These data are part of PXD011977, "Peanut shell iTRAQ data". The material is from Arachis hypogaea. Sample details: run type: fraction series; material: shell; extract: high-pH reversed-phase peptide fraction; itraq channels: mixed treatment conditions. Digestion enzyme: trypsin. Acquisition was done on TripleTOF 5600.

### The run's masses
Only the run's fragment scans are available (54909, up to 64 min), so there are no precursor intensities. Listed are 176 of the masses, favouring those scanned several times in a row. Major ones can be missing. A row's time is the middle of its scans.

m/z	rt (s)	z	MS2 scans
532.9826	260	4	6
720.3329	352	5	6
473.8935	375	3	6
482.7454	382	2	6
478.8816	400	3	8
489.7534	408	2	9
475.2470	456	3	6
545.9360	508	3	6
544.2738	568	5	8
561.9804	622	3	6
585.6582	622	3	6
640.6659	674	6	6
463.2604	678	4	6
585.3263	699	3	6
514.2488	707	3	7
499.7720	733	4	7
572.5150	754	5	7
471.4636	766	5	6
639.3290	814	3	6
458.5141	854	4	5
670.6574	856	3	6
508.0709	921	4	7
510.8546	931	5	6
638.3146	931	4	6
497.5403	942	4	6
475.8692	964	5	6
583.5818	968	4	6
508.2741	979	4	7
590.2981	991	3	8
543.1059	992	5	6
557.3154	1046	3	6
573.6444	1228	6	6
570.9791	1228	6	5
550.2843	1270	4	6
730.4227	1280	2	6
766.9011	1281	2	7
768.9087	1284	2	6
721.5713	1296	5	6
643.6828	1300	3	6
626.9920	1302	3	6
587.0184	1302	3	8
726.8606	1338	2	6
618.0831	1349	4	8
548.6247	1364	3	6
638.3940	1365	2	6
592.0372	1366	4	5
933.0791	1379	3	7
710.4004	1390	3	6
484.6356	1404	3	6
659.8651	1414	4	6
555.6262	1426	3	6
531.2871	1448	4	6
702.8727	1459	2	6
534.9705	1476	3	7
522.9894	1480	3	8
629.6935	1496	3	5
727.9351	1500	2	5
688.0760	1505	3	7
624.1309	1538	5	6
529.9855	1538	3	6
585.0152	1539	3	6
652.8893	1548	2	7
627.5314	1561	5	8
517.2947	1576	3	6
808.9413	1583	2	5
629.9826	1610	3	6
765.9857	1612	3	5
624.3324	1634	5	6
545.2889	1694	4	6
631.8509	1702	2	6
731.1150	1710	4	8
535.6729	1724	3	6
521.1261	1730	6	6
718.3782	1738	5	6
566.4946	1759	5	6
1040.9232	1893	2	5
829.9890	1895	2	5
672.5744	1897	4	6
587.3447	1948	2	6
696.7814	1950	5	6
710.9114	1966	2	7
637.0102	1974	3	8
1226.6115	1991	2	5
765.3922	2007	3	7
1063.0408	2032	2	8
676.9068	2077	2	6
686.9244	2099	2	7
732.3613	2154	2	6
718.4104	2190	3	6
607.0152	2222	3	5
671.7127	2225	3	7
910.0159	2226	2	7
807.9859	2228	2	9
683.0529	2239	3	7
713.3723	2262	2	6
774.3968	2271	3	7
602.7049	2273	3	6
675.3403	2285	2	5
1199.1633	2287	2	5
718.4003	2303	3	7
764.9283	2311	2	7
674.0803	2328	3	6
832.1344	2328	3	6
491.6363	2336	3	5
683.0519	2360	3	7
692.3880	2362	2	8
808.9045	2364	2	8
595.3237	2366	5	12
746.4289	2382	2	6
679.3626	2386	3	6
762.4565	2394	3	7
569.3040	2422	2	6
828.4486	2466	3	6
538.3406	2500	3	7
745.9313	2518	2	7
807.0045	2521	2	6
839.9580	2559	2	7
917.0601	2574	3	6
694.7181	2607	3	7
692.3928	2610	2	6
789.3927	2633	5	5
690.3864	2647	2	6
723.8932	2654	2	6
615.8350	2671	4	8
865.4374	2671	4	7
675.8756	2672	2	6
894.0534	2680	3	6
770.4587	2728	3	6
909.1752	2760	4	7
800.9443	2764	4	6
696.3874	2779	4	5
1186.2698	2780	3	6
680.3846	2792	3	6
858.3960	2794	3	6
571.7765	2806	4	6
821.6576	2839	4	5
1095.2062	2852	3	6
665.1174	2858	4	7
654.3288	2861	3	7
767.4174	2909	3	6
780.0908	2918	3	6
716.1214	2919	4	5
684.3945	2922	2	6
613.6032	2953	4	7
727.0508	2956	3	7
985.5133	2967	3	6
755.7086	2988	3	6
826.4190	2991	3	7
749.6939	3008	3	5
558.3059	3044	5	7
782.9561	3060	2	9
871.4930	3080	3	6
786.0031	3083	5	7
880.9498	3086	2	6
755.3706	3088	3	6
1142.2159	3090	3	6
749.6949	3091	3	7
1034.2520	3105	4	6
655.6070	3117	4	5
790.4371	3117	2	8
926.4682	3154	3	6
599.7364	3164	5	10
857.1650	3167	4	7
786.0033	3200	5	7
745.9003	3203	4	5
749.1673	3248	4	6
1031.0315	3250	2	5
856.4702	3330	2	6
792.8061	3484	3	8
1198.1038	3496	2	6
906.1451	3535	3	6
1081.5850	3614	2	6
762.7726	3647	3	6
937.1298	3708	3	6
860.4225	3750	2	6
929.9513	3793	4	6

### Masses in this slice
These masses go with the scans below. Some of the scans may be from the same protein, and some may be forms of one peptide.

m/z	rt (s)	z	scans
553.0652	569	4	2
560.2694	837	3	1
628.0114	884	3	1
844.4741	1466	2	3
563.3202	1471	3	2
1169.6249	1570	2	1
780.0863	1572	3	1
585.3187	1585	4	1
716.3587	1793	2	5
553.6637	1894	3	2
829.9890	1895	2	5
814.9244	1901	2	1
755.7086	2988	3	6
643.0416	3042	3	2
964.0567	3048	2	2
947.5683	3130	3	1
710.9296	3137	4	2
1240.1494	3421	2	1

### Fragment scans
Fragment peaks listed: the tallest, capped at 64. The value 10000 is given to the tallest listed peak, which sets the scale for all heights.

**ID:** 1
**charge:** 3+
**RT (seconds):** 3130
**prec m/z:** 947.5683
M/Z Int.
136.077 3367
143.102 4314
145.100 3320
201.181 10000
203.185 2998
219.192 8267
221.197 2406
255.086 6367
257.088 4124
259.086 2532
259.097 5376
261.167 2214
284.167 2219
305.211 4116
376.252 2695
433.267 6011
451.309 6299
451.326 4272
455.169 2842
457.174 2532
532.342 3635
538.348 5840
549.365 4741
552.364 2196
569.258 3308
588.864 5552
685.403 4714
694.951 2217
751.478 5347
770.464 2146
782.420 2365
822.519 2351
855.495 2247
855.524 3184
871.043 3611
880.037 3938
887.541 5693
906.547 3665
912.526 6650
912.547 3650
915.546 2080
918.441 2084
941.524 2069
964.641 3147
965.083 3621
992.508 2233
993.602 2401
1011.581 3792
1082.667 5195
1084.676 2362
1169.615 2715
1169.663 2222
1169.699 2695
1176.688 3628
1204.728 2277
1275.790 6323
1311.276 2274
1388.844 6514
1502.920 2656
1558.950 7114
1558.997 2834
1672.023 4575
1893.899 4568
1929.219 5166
Putative IDs:
#1 [iTRAQ8plex]-QVK[iTRAQ8plex]PDVLLGLSAVGGLFSK[iTRAQ8plex] (prob. 0.99)
Annotated peaks:
ion	m/z
y2-NH3^2	261.167
whole tag	305.211
b1	433.267
y1	451.326
b2	532.342
y2	538.348
b5^2	588.864
b7^2	694.951
b8^2	751.478
y5	855.524
b11-H2O^2	871.043
b11^2	880.037
b12-H2O^2	906.547
y6	912.547
b3	964.641
b14^2	993.602
y8	1082.667
y9	1169.699
y18^2	1204.728
b6	1275.790
b7	1388.844
b9	1558.997
b13	1929.219

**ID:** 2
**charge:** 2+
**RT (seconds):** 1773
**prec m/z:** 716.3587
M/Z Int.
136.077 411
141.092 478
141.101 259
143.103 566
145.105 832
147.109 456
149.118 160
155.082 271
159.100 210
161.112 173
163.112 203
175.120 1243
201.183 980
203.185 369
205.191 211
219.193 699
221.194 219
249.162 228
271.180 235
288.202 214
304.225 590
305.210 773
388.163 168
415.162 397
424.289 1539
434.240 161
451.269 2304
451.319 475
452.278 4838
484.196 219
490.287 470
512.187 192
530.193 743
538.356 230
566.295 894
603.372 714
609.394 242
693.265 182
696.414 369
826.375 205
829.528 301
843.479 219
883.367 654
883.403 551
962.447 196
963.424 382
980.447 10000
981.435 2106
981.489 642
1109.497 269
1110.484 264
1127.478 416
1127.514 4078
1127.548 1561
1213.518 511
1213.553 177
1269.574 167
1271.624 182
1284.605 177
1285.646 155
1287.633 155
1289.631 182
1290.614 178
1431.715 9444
Putative IDs:
#1 [iTRAQ8plex]-FPGMEDYIR (prob. 0.99)
Annotated peaks:
ion	m/z
immonium Y	136.077
internal PG	155.082
y1	175.120
y2-NH3	271.180
y2	288.202
internal PGME	415.162
a1	424.289
y3-NH3	434.240
y3	451.269
b1	452.278
internal PGMED	530.193
y4	566.295
y6	826.375
y7	883.403
y8-H2O	962.447
y8-NH3	963.424
y8	980.447

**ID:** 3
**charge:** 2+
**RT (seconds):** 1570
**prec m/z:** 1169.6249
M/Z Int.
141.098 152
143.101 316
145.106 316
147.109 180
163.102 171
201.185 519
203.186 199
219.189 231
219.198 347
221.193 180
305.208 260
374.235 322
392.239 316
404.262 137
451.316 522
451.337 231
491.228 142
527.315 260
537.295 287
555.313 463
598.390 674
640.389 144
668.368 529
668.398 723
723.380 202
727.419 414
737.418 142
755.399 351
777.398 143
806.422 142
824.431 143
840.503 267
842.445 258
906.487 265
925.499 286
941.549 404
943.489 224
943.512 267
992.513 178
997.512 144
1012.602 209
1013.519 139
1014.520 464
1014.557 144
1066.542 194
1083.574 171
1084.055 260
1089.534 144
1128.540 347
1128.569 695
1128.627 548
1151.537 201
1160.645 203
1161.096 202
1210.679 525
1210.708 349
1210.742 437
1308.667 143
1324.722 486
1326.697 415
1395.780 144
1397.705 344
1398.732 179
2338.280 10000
Putative IDs:
#1 [iTRAQ8plex]-SYISSTANPTATLEFK[iTRAQ8plex] (prob. 0.99)
Annotated peaks:
ion	m/z
b1	392.239
y1	451.316
a2	527.315
b2-H2O	537.295
b2	555.313
y2	598.390
a3	640.389
b3	668.398
y3	727.419
b4-H2O	737.418
b5-H2O	824.431
y4	840.503
b5	842.445
b6-H2O	925.499
y5	941.549
b6	943.512
y6	1012.602
b7	1014.557
b8	1128.569
parent-H2O^2	1160.645
y8	1210.708
b10-H2O	1308.667
y9	1324.722
b10	1326.697
y10	1395.780
b11	1397.705
parent	2338.280

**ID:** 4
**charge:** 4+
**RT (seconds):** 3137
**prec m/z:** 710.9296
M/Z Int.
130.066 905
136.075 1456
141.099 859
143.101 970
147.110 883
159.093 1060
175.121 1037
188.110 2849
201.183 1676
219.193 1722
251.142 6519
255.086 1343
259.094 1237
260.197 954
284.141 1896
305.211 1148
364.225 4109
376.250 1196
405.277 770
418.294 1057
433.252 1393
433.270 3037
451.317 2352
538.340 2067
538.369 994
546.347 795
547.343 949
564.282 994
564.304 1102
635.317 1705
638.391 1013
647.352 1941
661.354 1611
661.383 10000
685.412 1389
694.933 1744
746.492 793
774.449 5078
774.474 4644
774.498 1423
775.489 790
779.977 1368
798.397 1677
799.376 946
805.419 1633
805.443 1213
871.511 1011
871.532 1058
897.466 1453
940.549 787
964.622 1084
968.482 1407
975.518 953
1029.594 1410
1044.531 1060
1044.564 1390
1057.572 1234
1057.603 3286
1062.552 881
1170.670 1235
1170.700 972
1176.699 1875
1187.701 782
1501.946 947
Same neutral mass as scan 1, at another charge and at about the same time. Recurring here: that scan's b1, b3, y1 and y2.
Putative IDs:
#1 [iTRAQ8plex]-QVK[iTRAQ8plex]PDVLLGLSAVGGLFSK[iTRAQ8plex] (prob. 0.99)
Annotated peaks:
ion	m/z
whole tag	305.211
a1	405.277
b1	433.270
y1	451.317
y2	538.340
b6^2	638.391
y11-H2O^2	661.383
y3	685.412
b7^2	694.933
y13-H2O^2	774.474
b9^2	779.977
b11-NH3^2	871.532
b3	964.622
b5	1176.699
b8	1501.946
Further peaks fit a co-eluting peptide: [iTRAQ8plex]-IEEELGSVAVYAGANFR, 3+, precursor 710.37. Ions: y5 564.282, y6 635.317, b4 805.419, y9 968.482, b6 975.518, b7 1062.552

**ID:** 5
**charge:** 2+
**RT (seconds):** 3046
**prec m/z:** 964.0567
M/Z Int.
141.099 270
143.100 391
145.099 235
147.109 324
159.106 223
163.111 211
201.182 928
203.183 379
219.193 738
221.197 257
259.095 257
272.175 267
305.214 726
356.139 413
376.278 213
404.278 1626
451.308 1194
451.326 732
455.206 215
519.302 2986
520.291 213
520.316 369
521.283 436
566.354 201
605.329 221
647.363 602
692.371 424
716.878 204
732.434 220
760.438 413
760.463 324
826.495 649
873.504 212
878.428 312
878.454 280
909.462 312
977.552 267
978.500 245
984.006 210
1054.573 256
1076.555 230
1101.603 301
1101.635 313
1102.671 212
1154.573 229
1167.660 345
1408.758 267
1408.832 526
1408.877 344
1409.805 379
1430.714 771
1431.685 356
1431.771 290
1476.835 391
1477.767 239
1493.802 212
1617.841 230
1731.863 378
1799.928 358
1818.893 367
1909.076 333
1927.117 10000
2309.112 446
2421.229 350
Putative IDs:
#1 [iTRAQ8plex]-VN[Deamidated]QLIIDFLDK[iTRAQ8plex] (prob. 0.99)
Annotated peaks:
ion	m/z
whole tag	305.214
b1	404.278
y1	451.326
b2	519.302
y2	566.354
b3	647.363
b4	760.438
y4	826.495
b7	1101.635
y9	1408.832
b10	1476.835
parent	1927.117

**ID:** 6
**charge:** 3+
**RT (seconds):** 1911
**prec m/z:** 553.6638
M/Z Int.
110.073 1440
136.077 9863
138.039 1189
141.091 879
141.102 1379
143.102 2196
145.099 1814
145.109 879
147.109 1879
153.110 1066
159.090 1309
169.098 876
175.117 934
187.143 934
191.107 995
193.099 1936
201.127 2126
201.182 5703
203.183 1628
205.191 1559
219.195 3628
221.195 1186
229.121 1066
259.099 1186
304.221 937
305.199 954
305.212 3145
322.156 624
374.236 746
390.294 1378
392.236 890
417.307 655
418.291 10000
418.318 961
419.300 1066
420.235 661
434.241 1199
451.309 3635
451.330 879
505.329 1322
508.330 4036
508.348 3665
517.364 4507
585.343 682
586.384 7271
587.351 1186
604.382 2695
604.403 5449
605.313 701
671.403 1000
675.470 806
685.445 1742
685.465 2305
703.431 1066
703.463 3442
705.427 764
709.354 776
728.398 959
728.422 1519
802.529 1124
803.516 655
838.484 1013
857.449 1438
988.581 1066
Putative IDs:
#1 [iTRAQ8plex]-IVSVVEGYGK[iTRAQ8plex] (prob. 0.99)
Annotated peaks:
ion	m/z
immonium Y	136.077
whole tag	305.212
a1	390.294
b1	418.291
y5-H2O^2	420.235
y2	508.348
b2	517.364
b3-H2O	586.384
b3	604.403
y3	671.403
a4	675.470
b4-H2O	685.465
b4	703.463
y4	728.422
b5	802.529
b7	988.581

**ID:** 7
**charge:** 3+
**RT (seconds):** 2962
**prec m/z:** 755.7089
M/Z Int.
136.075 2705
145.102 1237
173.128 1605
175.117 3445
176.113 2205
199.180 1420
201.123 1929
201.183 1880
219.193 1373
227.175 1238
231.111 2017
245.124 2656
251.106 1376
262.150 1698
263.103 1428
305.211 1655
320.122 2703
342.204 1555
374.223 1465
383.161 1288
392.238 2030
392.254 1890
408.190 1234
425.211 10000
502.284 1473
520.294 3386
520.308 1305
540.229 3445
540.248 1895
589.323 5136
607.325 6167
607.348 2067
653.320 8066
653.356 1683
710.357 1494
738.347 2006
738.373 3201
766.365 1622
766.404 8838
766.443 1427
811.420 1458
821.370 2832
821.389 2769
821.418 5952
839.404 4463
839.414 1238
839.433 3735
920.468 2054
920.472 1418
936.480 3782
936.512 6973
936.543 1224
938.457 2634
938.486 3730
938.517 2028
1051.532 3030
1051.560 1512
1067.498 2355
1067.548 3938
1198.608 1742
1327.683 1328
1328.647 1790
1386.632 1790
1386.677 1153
Putative IDs:
#1 [iTRAQ8plex]-SQSMTVEFDGILLDYSR (prob. 0.99)
Annotated peaks:
ion	m/z
immonium Y	136.075
internal TV-CO	173.128
y1	175.117
internal IL-CO	199.180
internal TV	201.123
internal IL	227.175
y2-NH3	245.124
y2	262.150
internal FD	263.103
whole tag	305.211
internal FDG	320.122
b1	392.238
y3-NH3	408.190
y3	425.211
b2-H2O	502.284
b2	520.308
y4	540.248
b3-H2O	589.323
b3	607.325
y5	653.320
b4	738.373
y6	766.404
a5	811.420
y14-NH3^2	821.389
b5-H2O	821.418
b5	839.414
b6-H2O	920.472
y8	936.512
b6	938.486
y9	1051.532
b7	1067.548
y10	1198.608
b10	1386.632

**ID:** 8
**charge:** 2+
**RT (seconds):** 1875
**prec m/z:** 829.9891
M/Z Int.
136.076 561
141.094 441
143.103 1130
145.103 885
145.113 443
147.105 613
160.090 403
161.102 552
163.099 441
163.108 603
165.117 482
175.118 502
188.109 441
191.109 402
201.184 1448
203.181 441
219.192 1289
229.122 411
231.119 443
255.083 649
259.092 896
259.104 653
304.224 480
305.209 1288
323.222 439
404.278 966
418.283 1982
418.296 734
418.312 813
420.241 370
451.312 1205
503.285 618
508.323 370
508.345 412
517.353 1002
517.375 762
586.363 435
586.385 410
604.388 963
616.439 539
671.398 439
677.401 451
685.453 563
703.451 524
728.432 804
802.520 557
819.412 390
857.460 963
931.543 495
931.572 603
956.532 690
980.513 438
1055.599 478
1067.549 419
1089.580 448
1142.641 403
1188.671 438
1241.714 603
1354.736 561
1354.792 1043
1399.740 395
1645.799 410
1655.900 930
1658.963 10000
The same neutral mass as scan 6, in a different charge state. The peaks in common include that scan's b1, b2, b3, b5, y2, y3 and y4.
Putative IDs:
#1 [iTRAQ8plex]-IVSVVEGYGK[iTRAQ8plex] (prob. 0.99)
Annotated peaks:
ion	m/z
immonium Y	136.076
whole tag	305.209
b1	418.296
y1	451.312
y2	508.345
b2	517.375
b3-H2O	586.385
b3	604.388
y3	671.398
b4-H2O	685.453
y4	728.432
b5	802.520
y5	857.460
b6	931.572
y6	956.532
y7	1055.599
y8	1142.641
y9	1241.714

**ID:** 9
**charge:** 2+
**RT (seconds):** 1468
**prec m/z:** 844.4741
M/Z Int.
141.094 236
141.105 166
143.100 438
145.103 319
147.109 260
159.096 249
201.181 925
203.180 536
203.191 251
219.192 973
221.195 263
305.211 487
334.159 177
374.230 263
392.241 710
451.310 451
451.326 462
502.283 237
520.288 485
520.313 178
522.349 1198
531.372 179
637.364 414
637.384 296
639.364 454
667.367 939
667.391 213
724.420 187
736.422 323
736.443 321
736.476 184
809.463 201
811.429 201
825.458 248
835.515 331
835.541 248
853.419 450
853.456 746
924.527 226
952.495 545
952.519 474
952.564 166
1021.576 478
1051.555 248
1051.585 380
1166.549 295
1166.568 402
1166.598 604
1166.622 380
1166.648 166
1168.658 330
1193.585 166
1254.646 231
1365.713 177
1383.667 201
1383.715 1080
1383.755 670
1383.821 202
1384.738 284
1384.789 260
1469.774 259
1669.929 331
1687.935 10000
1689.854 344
Putative IDs:
#1 [iTRAQ8plex]-SQFWVVDAK[iTRAQ8plex] (prob. 0.99)
Annotated peaks:
ion	m/z
whole tag	305.211
b1	392.241
y1	451.326
b2-H2O	502.283
b2	520.313
y2	522.349
y3	637.384
b3	667.367
y4	736.443
a4	825.458
y5	835.515
b4	853.456
a5	924.527
b5	952.519
b6	1051.585
b7	1166.622
y7	1168.658

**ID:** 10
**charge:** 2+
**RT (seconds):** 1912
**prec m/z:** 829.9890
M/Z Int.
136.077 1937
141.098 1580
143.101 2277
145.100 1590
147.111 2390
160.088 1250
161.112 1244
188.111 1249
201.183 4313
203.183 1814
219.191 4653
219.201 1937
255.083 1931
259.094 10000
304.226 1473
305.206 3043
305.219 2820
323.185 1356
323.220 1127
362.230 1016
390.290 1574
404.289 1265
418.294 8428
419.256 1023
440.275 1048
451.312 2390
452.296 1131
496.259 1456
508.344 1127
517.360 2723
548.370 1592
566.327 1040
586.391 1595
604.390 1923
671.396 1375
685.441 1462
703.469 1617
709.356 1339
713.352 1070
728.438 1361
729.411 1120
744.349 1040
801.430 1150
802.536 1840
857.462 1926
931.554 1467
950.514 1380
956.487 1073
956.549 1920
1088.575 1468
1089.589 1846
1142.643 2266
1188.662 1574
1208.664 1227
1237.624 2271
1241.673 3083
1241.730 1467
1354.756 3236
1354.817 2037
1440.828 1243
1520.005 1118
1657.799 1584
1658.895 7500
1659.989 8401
The same precursor as scan 8. Shared peaks include that scan's b6, y1, y2, y3, y4, y5, y6 and y8.
Putative IDs:
#1 [iTRAQ8plex]-IVSVVEGYGK[iTRAQ8plex] (prob. 0.99)
Annotated peaks:
ion	m/z
immonium Y	136.077
b1	418.294
y1	451.312
y2	508.344
b2	517.360
b3-H2O	586.391
b3	604.390
y3	671.396
b4-H2O	685.441
b4	703.469
y4	728.438
b5	802.536
y5	857.462
b6	931.554
y6	956.549
y8	1142.643
b9	1208.664

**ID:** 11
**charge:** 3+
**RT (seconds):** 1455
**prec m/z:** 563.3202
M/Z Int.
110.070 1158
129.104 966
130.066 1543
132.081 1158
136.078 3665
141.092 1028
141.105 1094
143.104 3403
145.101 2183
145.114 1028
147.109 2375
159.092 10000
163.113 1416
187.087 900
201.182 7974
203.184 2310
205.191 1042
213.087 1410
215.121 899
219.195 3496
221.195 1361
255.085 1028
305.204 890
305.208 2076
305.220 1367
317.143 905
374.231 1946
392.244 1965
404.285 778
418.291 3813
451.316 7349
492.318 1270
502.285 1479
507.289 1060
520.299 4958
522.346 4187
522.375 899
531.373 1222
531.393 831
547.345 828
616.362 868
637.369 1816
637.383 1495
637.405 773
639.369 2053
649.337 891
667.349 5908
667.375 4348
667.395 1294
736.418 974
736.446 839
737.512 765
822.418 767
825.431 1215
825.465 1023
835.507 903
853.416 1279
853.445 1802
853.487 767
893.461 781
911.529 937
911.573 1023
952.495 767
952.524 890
The same neutral mass as scan 9, in a different charge state and at about the same time. The peaks in common include that scan's b3, b4, b5, y1, y2, y3, y4 and y5.
Putative IDs:
#1 [iTRAQ8plex]-SQFWVVDAK[iTRAQ8plex] (prob. 0.99)
Annotated peaks:
ion	m/z
immonium W	159.092
b1	392.244
y1	451.316
a2	492.318
b2-H2O	502.285
b2	520.299
y2	522.346
y3	637.383
a3	639.369
b3	667.375
y4	736.446
y5	835.507
b4	853.445
b5	952.524

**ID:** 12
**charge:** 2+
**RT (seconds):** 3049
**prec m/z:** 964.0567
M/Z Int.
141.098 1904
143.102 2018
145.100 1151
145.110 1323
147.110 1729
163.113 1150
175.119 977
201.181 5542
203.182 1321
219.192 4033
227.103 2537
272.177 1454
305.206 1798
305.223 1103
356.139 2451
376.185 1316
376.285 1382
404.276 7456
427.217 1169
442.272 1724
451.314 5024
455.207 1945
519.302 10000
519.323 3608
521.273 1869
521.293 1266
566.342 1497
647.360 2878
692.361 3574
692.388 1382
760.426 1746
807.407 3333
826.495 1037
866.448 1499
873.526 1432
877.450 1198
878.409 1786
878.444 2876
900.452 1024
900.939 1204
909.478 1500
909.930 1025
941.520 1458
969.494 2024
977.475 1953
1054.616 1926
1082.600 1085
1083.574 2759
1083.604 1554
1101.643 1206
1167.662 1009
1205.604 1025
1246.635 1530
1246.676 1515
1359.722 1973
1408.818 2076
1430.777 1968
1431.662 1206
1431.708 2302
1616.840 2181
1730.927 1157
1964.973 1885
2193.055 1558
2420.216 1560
Same precursor as scan 5 and at about the same time. The peaks in common include that scan's b1, b2, b3, b7, y1, y2, y4 and y9.
Putative IDs:
#1 [iTRAQ8plex]-VN[Deamidated]QLIIDFLDK[iTRAQ8plex] (prob. 0.99)
Annotated peaks:
ion	m/z
internal IDF	376.185
a1	376.285
b1	404.276
y1	451.314
b2	519.302
y2	566.342
b3	647.360
y4	826.495
b5	873.526
y5	941.520
y6	1054.616
b7	1101.643
y7	1167.662
y9	1408.818

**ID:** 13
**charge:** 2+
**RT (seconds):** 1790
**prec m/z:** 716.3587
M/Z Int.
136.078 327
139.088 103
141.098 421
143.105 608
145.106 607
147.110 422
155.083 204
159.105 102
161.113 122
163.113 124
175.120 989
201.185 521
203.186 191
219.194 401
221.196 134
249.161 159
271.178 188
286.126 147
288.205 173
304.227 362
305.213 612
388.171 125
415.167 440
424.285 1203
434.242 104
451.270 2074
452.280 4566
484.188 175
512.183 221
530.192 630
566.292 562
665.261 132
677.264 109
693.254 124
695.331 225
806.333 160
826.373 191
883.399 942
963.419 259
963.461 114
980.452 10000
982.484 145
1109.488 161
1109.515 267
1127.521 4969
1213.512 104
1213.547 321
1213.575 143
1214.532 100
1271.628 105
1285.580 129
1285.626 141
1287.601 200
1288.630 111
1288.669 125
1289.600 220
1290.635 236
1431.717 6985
Same precursor as scan 2 and at about the same time. Recurring here: that scan's b1, y1, y2, y3, y4, y6, y7 and y8.
Putative IDs:
#1 [iTRAQ8plex]-FPGMEDYIR (prob. 0.99)
Annotated peaks:
ion	m/z
immonium Y	136.078
internal PG	155.083
y1	175.120
y2-NH3	271.178
y2	288.205
whole tag	305.213
internal PGME	415.167
a1	424.285
y3-NH3	434.242
y3	451.270
b1	452.280
internal PGMED	530.192
y4	566.292
internal PGMEDY	693.254
y5	695.331
y6	826.373
y7	883.399
y8-NH3	963.419
b6-H2O	963.461
y8	980.452
parent	1431.717

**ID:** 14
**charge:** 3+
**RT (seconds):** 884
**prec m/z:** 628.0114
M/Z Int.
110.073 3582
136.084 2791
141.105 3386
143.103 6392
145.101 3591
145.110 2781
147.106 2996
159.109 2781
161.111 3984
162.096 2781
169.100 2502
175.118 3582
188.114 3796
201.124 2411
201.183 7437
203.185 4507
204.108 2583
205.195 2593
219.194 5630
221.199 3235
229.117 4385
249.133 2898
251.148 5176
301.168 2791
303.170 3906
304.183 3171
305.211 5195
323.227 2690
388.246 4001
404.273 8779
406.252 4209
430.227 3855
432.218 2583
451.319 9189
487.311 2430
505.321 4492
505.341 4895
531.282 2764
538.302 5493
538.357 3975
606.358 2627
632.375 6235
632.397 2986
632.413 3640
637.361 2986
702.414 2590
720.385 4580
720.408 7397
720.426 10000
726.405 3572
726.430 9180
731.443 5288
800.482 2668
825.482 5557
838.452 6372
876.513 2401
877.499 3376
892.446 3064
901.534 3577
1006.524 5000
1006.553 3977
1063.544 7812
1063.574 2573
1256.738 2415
Putative IDs:
#1 [iTRAQ8plex]-TVTNVGPANSVYTVR (prob. 0.99)
Annotated peaks:
ion	m/z
y1	175.118
whole tag	305.211
b2-H2O	487.311
b2	505.321
y4	538.302
y5	637.361
b4-H2O	702.414
b4	720.426
y7	838.452
b6	876.513
y8-NH3	892.446
y9	1006.524
y10	1063.544

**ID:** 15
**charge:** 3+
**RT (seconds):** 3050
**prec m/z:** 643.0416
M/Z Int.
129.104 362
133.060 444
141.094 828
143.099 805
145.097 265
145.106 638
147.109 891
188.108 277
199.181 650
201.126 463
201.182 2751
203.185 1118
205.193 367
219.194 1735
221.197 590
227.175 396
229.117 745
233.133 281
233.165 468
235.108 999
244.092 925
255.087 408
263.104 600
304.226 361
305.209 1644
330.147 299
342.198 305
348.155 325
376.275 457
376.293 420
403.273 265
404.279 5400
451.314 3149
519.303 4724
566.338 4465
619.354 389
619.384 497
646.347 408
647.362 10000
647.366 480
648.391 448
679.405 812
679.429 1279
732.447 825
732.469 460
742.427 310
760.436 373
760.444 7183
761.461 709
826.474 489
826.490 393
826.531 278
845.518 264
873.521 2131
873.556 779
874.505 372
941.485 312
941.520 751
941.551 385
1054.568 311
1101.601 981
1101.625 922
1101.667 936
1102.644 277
The same neutral mass as scan 5, at another charge and at about the same time. Recurring here: scan 5's b1, b2, b3, b4, b7, y1 and y4.
Putative IDs:
#1 [iTRAQ8plex]-VN[Deamidated]QLIIDFLDK[iTRAQ8plex] (prob. 0.99)
Annotated peaks:
ion	m/z
internal LI-CO	199.181
internal LI	227.175
internal ID	229.117
internal N[Deamidated]Q	244.092
whole tag	305.209
internal IID	342.198
b1	404.279
y1	451.314
b2	519.303
y2	566.338
a3	619.354
b3	647.366
y3	679.429
a4	732.447
b4-H2O	742.427
b4	760.444
y4	826.490
b5	873.521
y5	941.520
b7	1101.625

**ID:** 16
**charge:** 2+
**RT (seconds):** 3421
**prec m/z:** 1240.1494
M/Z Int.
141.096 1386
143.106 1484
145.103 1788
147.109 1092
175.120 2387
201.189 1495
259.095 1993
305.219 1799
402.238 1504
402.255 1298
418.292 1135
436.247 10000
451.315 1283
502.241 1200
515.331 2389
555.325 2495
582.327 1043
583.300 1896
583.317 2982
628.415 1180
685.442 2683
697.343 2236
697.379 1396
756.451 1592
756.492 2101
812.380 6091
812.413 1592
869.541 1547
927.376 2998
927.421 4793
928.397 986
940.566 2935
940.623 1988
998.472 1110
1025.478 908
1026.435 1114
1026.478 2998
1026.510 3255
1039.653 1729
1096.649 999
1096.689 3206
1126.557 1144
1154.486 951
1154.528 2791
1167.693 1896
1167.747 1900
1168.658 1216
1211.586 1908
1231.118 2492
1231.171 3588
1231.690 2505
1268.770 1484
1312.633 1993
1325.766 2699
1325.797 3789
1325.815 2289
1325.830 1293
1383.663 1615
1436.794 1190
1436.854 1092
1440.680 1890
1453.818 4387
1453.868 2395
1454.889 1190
Putative IDs:
#1 [iTRAQ8plex]-MFNDDVQGTAGVAIAGLLGAVR (prob. 0.99)
Annotated peaks:
ion	m/z
y1	175.120
y4	402.238
b1	436.247
y5	515.331
a2	555.325
b2	583.317
y6	628.415
y7	685.442
b4	812.380
y9	869.541
b5	927.421
b6	1026.478
y11	1039.653
y12	1096.689
a7	1126.557
b7	1154.528
b8	1211.586
parent-H2O^2	1231.171
y14	1268.770
b9	1312.633
y15	1325.797
b10	1383.663
y16-NH3	1436.794
b11	1440.680
y16	1453.868

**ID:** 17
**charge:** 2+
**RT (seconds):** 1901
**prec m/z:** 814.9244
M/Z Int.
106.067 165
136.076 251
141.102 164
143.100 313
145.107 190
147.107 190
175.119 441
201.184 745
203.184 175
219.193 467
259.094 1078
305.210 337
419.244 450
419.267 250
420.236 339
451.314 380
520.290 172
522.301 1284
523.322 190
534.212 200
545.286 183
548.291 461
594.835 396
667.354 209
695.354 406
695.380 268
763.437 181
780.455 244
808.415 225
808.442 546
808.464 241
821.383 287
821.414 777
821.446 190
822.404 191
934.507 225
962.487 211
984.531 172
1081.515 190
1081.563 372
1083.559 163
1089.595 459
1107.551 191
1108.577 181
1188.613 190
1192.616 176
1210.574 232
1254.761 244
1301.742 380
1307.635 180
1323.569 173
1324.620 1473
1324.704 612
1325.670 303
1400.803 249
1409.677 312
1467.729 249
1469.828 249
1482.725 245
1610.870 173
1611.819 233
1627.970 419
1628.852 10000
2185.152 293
Putative IDs:
#1 [iTRAQ8plex]-NEFIPSDFSIR (prob. 0.99)
Annotated peaks:
ion	m/z
y1	175.119
whole tag	305.210
y4	522.301
b2	548.291
b3	695.354
a4	780.455
b4	808.442
y7	821.414
y8	934.507
y9	1081.563
b7	1107.551
y10-H2O	1192.616
b9-NH3	1324.620
parent	1628.852

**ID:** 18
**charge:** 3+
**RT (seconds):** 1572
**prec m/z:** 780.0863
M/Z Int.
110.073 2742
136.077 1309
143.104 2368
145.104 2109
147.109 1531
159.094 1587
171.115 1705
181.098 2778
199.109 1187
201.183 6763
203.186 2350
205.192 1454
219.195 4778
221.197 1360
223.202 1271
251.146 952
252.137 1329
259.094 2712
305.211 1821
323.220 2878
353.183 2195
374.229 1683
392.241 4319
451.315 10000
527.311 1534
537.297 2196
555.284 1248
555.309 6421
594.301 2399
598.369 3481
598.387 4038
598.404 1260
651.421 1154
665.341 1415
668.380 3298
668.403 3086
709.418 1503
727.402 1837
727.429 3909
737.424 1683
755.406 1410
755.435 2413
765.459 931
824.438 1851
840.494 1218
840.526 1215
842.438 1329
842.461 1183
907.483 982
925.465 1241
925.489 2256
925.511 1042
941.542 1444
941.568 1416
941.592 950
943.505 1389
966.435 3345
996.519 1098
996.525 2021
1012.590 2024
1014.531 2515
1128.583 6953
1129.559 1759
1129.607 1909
Same neutral mass as scan 3, at another charge and at about the same time. Recurring here: that scan's b5, b6, b8, y1, y2, y3, y5 and y6.
Putative IDs:
#1 [iTRAQ8plex]-SYISSTANPTATLEFK[iTRAQ8plex] (prob. 0.99)
Annotated peaks:
ion	m/z
immonium Y	136.077
internal PT-CO	171.115
internal PT-H2O	181.098
internal PT	199.109
whole tag	305.211
b1	392.241
y1	451.315
a2	527.311
b2-H2O	537.297
b2	555.309
y2	598.387
b3	668.403
y3-H2O	709.418
y3	727.429
b4-H2O	737.424
b4	755.435
b5-H2O	824.438
y4	840.526
b5	842.461
b6-H2O	925.489
y5	941.568
b6	943.505
b7-H2O	996.525
y6	1012.590
b7	1014.531
b8	1128.583

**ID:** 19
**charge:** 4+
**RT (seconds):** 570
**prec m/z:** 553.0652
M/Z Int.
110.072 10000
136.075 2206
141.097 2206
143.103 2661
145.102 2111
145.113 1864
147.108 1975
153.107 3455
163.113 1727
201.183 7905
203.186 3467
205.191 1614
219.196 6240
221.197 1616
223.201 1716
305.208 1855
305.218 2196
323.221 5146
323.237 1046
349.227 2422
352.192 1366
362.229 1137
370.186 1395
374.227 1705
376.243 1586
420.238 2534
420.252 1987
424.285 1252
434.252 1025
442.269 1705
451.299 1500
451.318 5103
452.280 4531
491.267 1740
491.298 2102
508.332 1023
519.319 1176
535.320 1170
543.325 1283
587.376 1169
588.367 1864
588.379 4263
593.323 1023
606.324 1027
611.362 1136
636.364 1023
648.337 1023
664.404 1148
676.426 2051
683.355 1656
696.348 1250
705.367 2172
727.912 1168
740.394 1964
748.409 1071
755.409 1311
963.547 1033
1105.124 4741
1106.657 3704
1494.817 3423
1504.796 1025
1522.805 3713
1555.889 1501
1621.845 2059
Putative IDs:
#1 [iTRAQ8plex]-FTTTEGNRPTIVHK[iTRAQ8plex] (prob. 0.99)
Annotated peaks:
ion	m/z
immonium H	110.072
a1	424.285
y5^2	451.299
y1	451.318
b1	452.280
y6-NH3^2	491.298
b2-H2O	535.320
y2	588.379
b8^2	606.324
b3-H2O	636.364
b10^2	705.367
y10^2	727.912
parent^2	1105.124
a11	1494.817
b11-H2O	1504.796
b11	1522.805
y11	1555.889

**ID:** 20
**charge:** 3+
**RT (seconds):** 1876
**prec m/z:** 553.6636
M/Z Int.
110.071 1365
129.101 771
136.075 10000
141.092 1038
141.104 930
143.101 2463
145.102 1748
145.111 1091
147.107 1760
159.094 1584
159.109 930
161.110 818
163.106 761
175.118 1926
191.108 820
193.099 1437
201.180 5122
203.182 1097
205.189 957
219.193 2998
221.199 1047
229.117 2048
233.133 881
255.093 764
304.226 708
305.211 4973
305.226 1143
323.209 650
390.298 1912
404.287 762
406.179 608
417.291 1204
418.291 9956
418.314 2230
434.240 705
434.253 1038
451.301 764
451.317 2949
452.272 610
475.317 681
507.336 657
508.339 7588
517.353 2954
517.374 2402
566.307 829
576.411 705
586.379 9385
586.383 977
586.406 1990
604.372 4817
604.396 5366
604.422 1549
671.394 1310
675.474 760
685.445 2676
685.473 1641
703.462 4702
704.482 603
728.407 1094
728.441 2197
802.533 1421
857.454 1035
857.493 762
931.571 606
The same precursor as scan 6. Shared peaks include scan 6's b1, b3, b4, b5, y2 and y3.
Putative IDs:
#1 [iTRAQ8plex]-IVSVVEGYGK[iTRAQ8plex] (prob. 0.99)
Annotated peaks:
ion	m/z
immonium Y	136.075
internal VE	229.117
whole tag	305.211
a1	390.298
b1	418.291
y1	451.317
y2	508.339
a3	576.411
b3-H2O	586.383
b3	604.396
y3	671.394
b4-H2O	685.445
b4	703.462
b5	802.533
y5	857.454
b6	931.571

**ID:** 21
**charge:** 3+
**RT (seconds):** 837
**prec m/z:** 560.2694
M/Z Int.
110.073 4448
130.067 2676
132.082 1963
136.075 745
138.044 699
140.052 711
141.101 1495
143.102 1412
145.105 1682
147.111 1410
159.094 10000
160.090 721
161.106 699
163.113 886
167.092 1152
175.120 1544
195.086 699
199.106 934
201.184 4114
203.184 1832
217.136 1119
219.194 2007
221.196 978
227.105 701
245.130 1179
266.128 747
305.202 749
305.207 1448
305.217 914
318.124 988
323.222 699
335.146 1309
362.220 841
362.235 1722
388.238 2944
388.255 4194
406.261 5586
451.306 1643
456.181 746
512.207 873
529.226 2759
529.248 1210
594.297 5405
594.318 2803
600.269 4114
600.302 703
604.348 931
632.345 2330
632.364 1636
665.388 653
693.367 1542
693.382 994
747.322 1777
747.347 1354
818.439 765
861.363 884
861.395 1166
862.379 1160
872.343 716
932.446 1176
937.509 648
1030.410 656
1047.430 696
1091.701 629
Putative IDs:
#1 [iTRAQ8plex]-TPEWNFAGHC[Carbamidomethyl]R (prob. 0.99)
Annotated peaks:
ion	m/z
immonium H	110.073
immonium W	159.094
y1	175.120
internal AGH	266.128
y2-NH3	318.124
y2	335.146
b1	406.261
y4-NH3	512.207
y4	529.226
y5	600.269
b3	632.364
y6	747.347
b4	818.439
y7	861.363

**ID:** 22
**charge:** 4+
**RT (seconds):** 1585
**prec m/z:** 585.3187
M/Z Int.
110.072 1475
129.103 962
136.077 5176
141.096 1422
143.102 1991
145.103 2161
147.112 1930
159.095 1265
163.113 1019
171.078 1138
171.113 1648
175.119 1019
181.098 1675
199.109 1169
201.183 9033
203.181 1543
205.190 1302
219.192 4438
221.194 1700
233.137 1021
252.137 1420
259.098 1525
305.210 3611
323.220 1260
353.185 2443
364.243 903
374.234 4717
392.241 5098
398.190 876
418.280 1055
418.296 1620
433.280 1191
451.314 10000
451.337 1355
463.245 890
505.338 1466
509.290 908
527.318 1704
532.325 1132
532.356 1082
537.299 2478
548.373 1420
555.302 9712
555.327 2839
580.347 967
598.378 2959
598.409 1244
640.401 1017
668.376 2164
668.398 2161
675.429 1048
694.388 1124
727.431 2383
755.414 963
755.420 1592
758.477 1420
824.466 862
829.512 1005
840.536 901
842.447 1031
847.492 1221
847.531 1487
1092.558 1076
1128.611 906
Same neutral mass as scan 18, in a different charge state and at about the same time. Recurring here: that scan's b1, b2, b4, b5, y1, y2 and y3.
Putative IDs:
#1 [iTRAQ8plex]-SYISSTANPTATLEFK[iTRAQ8plex] (prob. 0.99)
Annotated peaks:
ion	m/z
immonium Y	136.077
whole tag	305.210
a1	364.243
b1	392.241
y1	451.314
b2-H2O	537.299
b2	555.302
y2	598.378
a3	640.401
b3	668.376
y3	727.431
b4	755.420
b5	842.447

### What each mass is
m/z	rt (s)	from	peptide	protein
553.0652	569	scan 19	[iTRAQ8plex]-FTTTEGNRPTIVHK[iTRAQ8plex]	Malic enzyme (A0A445EIS2)
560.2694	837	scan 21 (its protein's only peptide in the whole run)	[iTRAQ8plex]-TPEWNFAGHC[Carbamidomethyl]R	chitinase (A0A445BDJ4) (rests on one peptide)
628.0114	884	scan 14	[iTRAQ8plex]-TVTNVGPANSVYTVR	Subtilisin-like protease SBT1.6 (A0A445A862)
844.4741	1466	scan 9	[iTRAQ8plex]-SQFWVVDAK[iTRAQ8plex]	Malic enzyme (A0A445EIS2)
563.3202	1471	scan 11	[iTRAQ8plex]-SQFWVVDAK[iTRAQ8plex]	Malic enzyme (A0A445EIS2)
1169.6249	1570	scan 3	[iTRAQ8plex]-SYISSTANPTATLEFK[iTRAQ8plex]	Subtilisin-like protease SBT1.6 (A0A445A862)
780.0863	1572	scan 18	[iTRAQ8plex]-SYISSTANPTATLEFK[iTRAQ8plex]	Subtilisin-like protease SBT1.6 (A0A445A862)
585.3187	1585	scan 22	[iTRAQ8plex]-SYISSTANPTATLEFK[iTRAQ8plex]	Subtilisin-like protease SBT1.6 (A0A445A862)
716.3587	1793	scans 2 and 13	[iTRAQ8plex]-FPGMEDYIR	AB hydrolase-1 domain-containing protein (A0A445A5E1)
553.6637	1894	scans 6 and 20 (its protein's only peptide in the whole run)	[iTRAQ8plex]-IVSVVEGYGK[iTRAQ8plex]	allantoinase (A0A444WYF6) (rests on one peptide)
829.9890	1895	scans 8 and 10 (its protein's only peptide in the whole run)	[iTRAQ8plex]-IVSVVEGYGK[iTRAQ8plex]	allantoinase (A0A444WYF6) (rests on one peptide)
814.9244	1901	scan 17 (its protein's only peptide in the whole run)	[iTRAQ8plex]-NEFIPSDFSIR	Nardilysin-like (A0A445EVC8) (rests on one peptide)
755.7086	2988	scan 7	[iTRAQ8plex]-SQSMTVEFDGILLDYSR	Glucose-6-phosphate isomerase (A0A444X813)
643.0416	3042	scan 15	[iTRAQ8plex]-VN[Deamidated]QLIIDFLDK[iTRAQ8plex]	AB hydrolase-1 domain-containing protein (A0A445A5E1)
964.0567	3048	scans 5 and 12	[iTRAQ8plex]-VN[Deamidated]QLIIDFLDK[iTRAQ8plex]	AB hydrolase-1 domain-containing protein (A0A445A5E1)
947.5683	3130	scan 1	[iTRAQ8plex]-QVK[iTRAQ8plex]PDVLLGLSAVGGLFSK[iTRAQ8plex]	Malic enzyme (A0A445EIS2)
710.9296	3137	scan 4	[iTRAQ8plex]-QVK[iTRAQ8plex]PDVLLGLSAVGGLFSK[iTRAQ8plex]	Malic enzyme (A0A445EIS2)
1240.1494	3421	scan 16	[iTRAQ8plex]-MFNDDVQGTAGVAIAGLLGAVR	Malic enzyme (A0A445EIS2)

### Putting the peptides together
- Scans 1, 4, 9, 11, 16 and 19: 4 peptides of Malic enzyme (Ahy_A02g010012, A0A445EIS2). These scans cover residues 30-43, 304-325, 375-383 and 424-442 of its 622 residues.
- Scans 2, 5, 12, 13 and 15: 2 peptides of AB hydrolase-1 domain-containing protein (Ahy_B03g066876, A0A445A5E1). These scans cover residues 261-269 and 300-310 of its 921 residues.
- Scans 3, 14, 18 and 22: 2 peptides of Subtilisin-like protease SBT1.6 (Ahy_B03g067950, A0A445A862). These scans cover residues 471-486 and 693-707 of its 779 residues.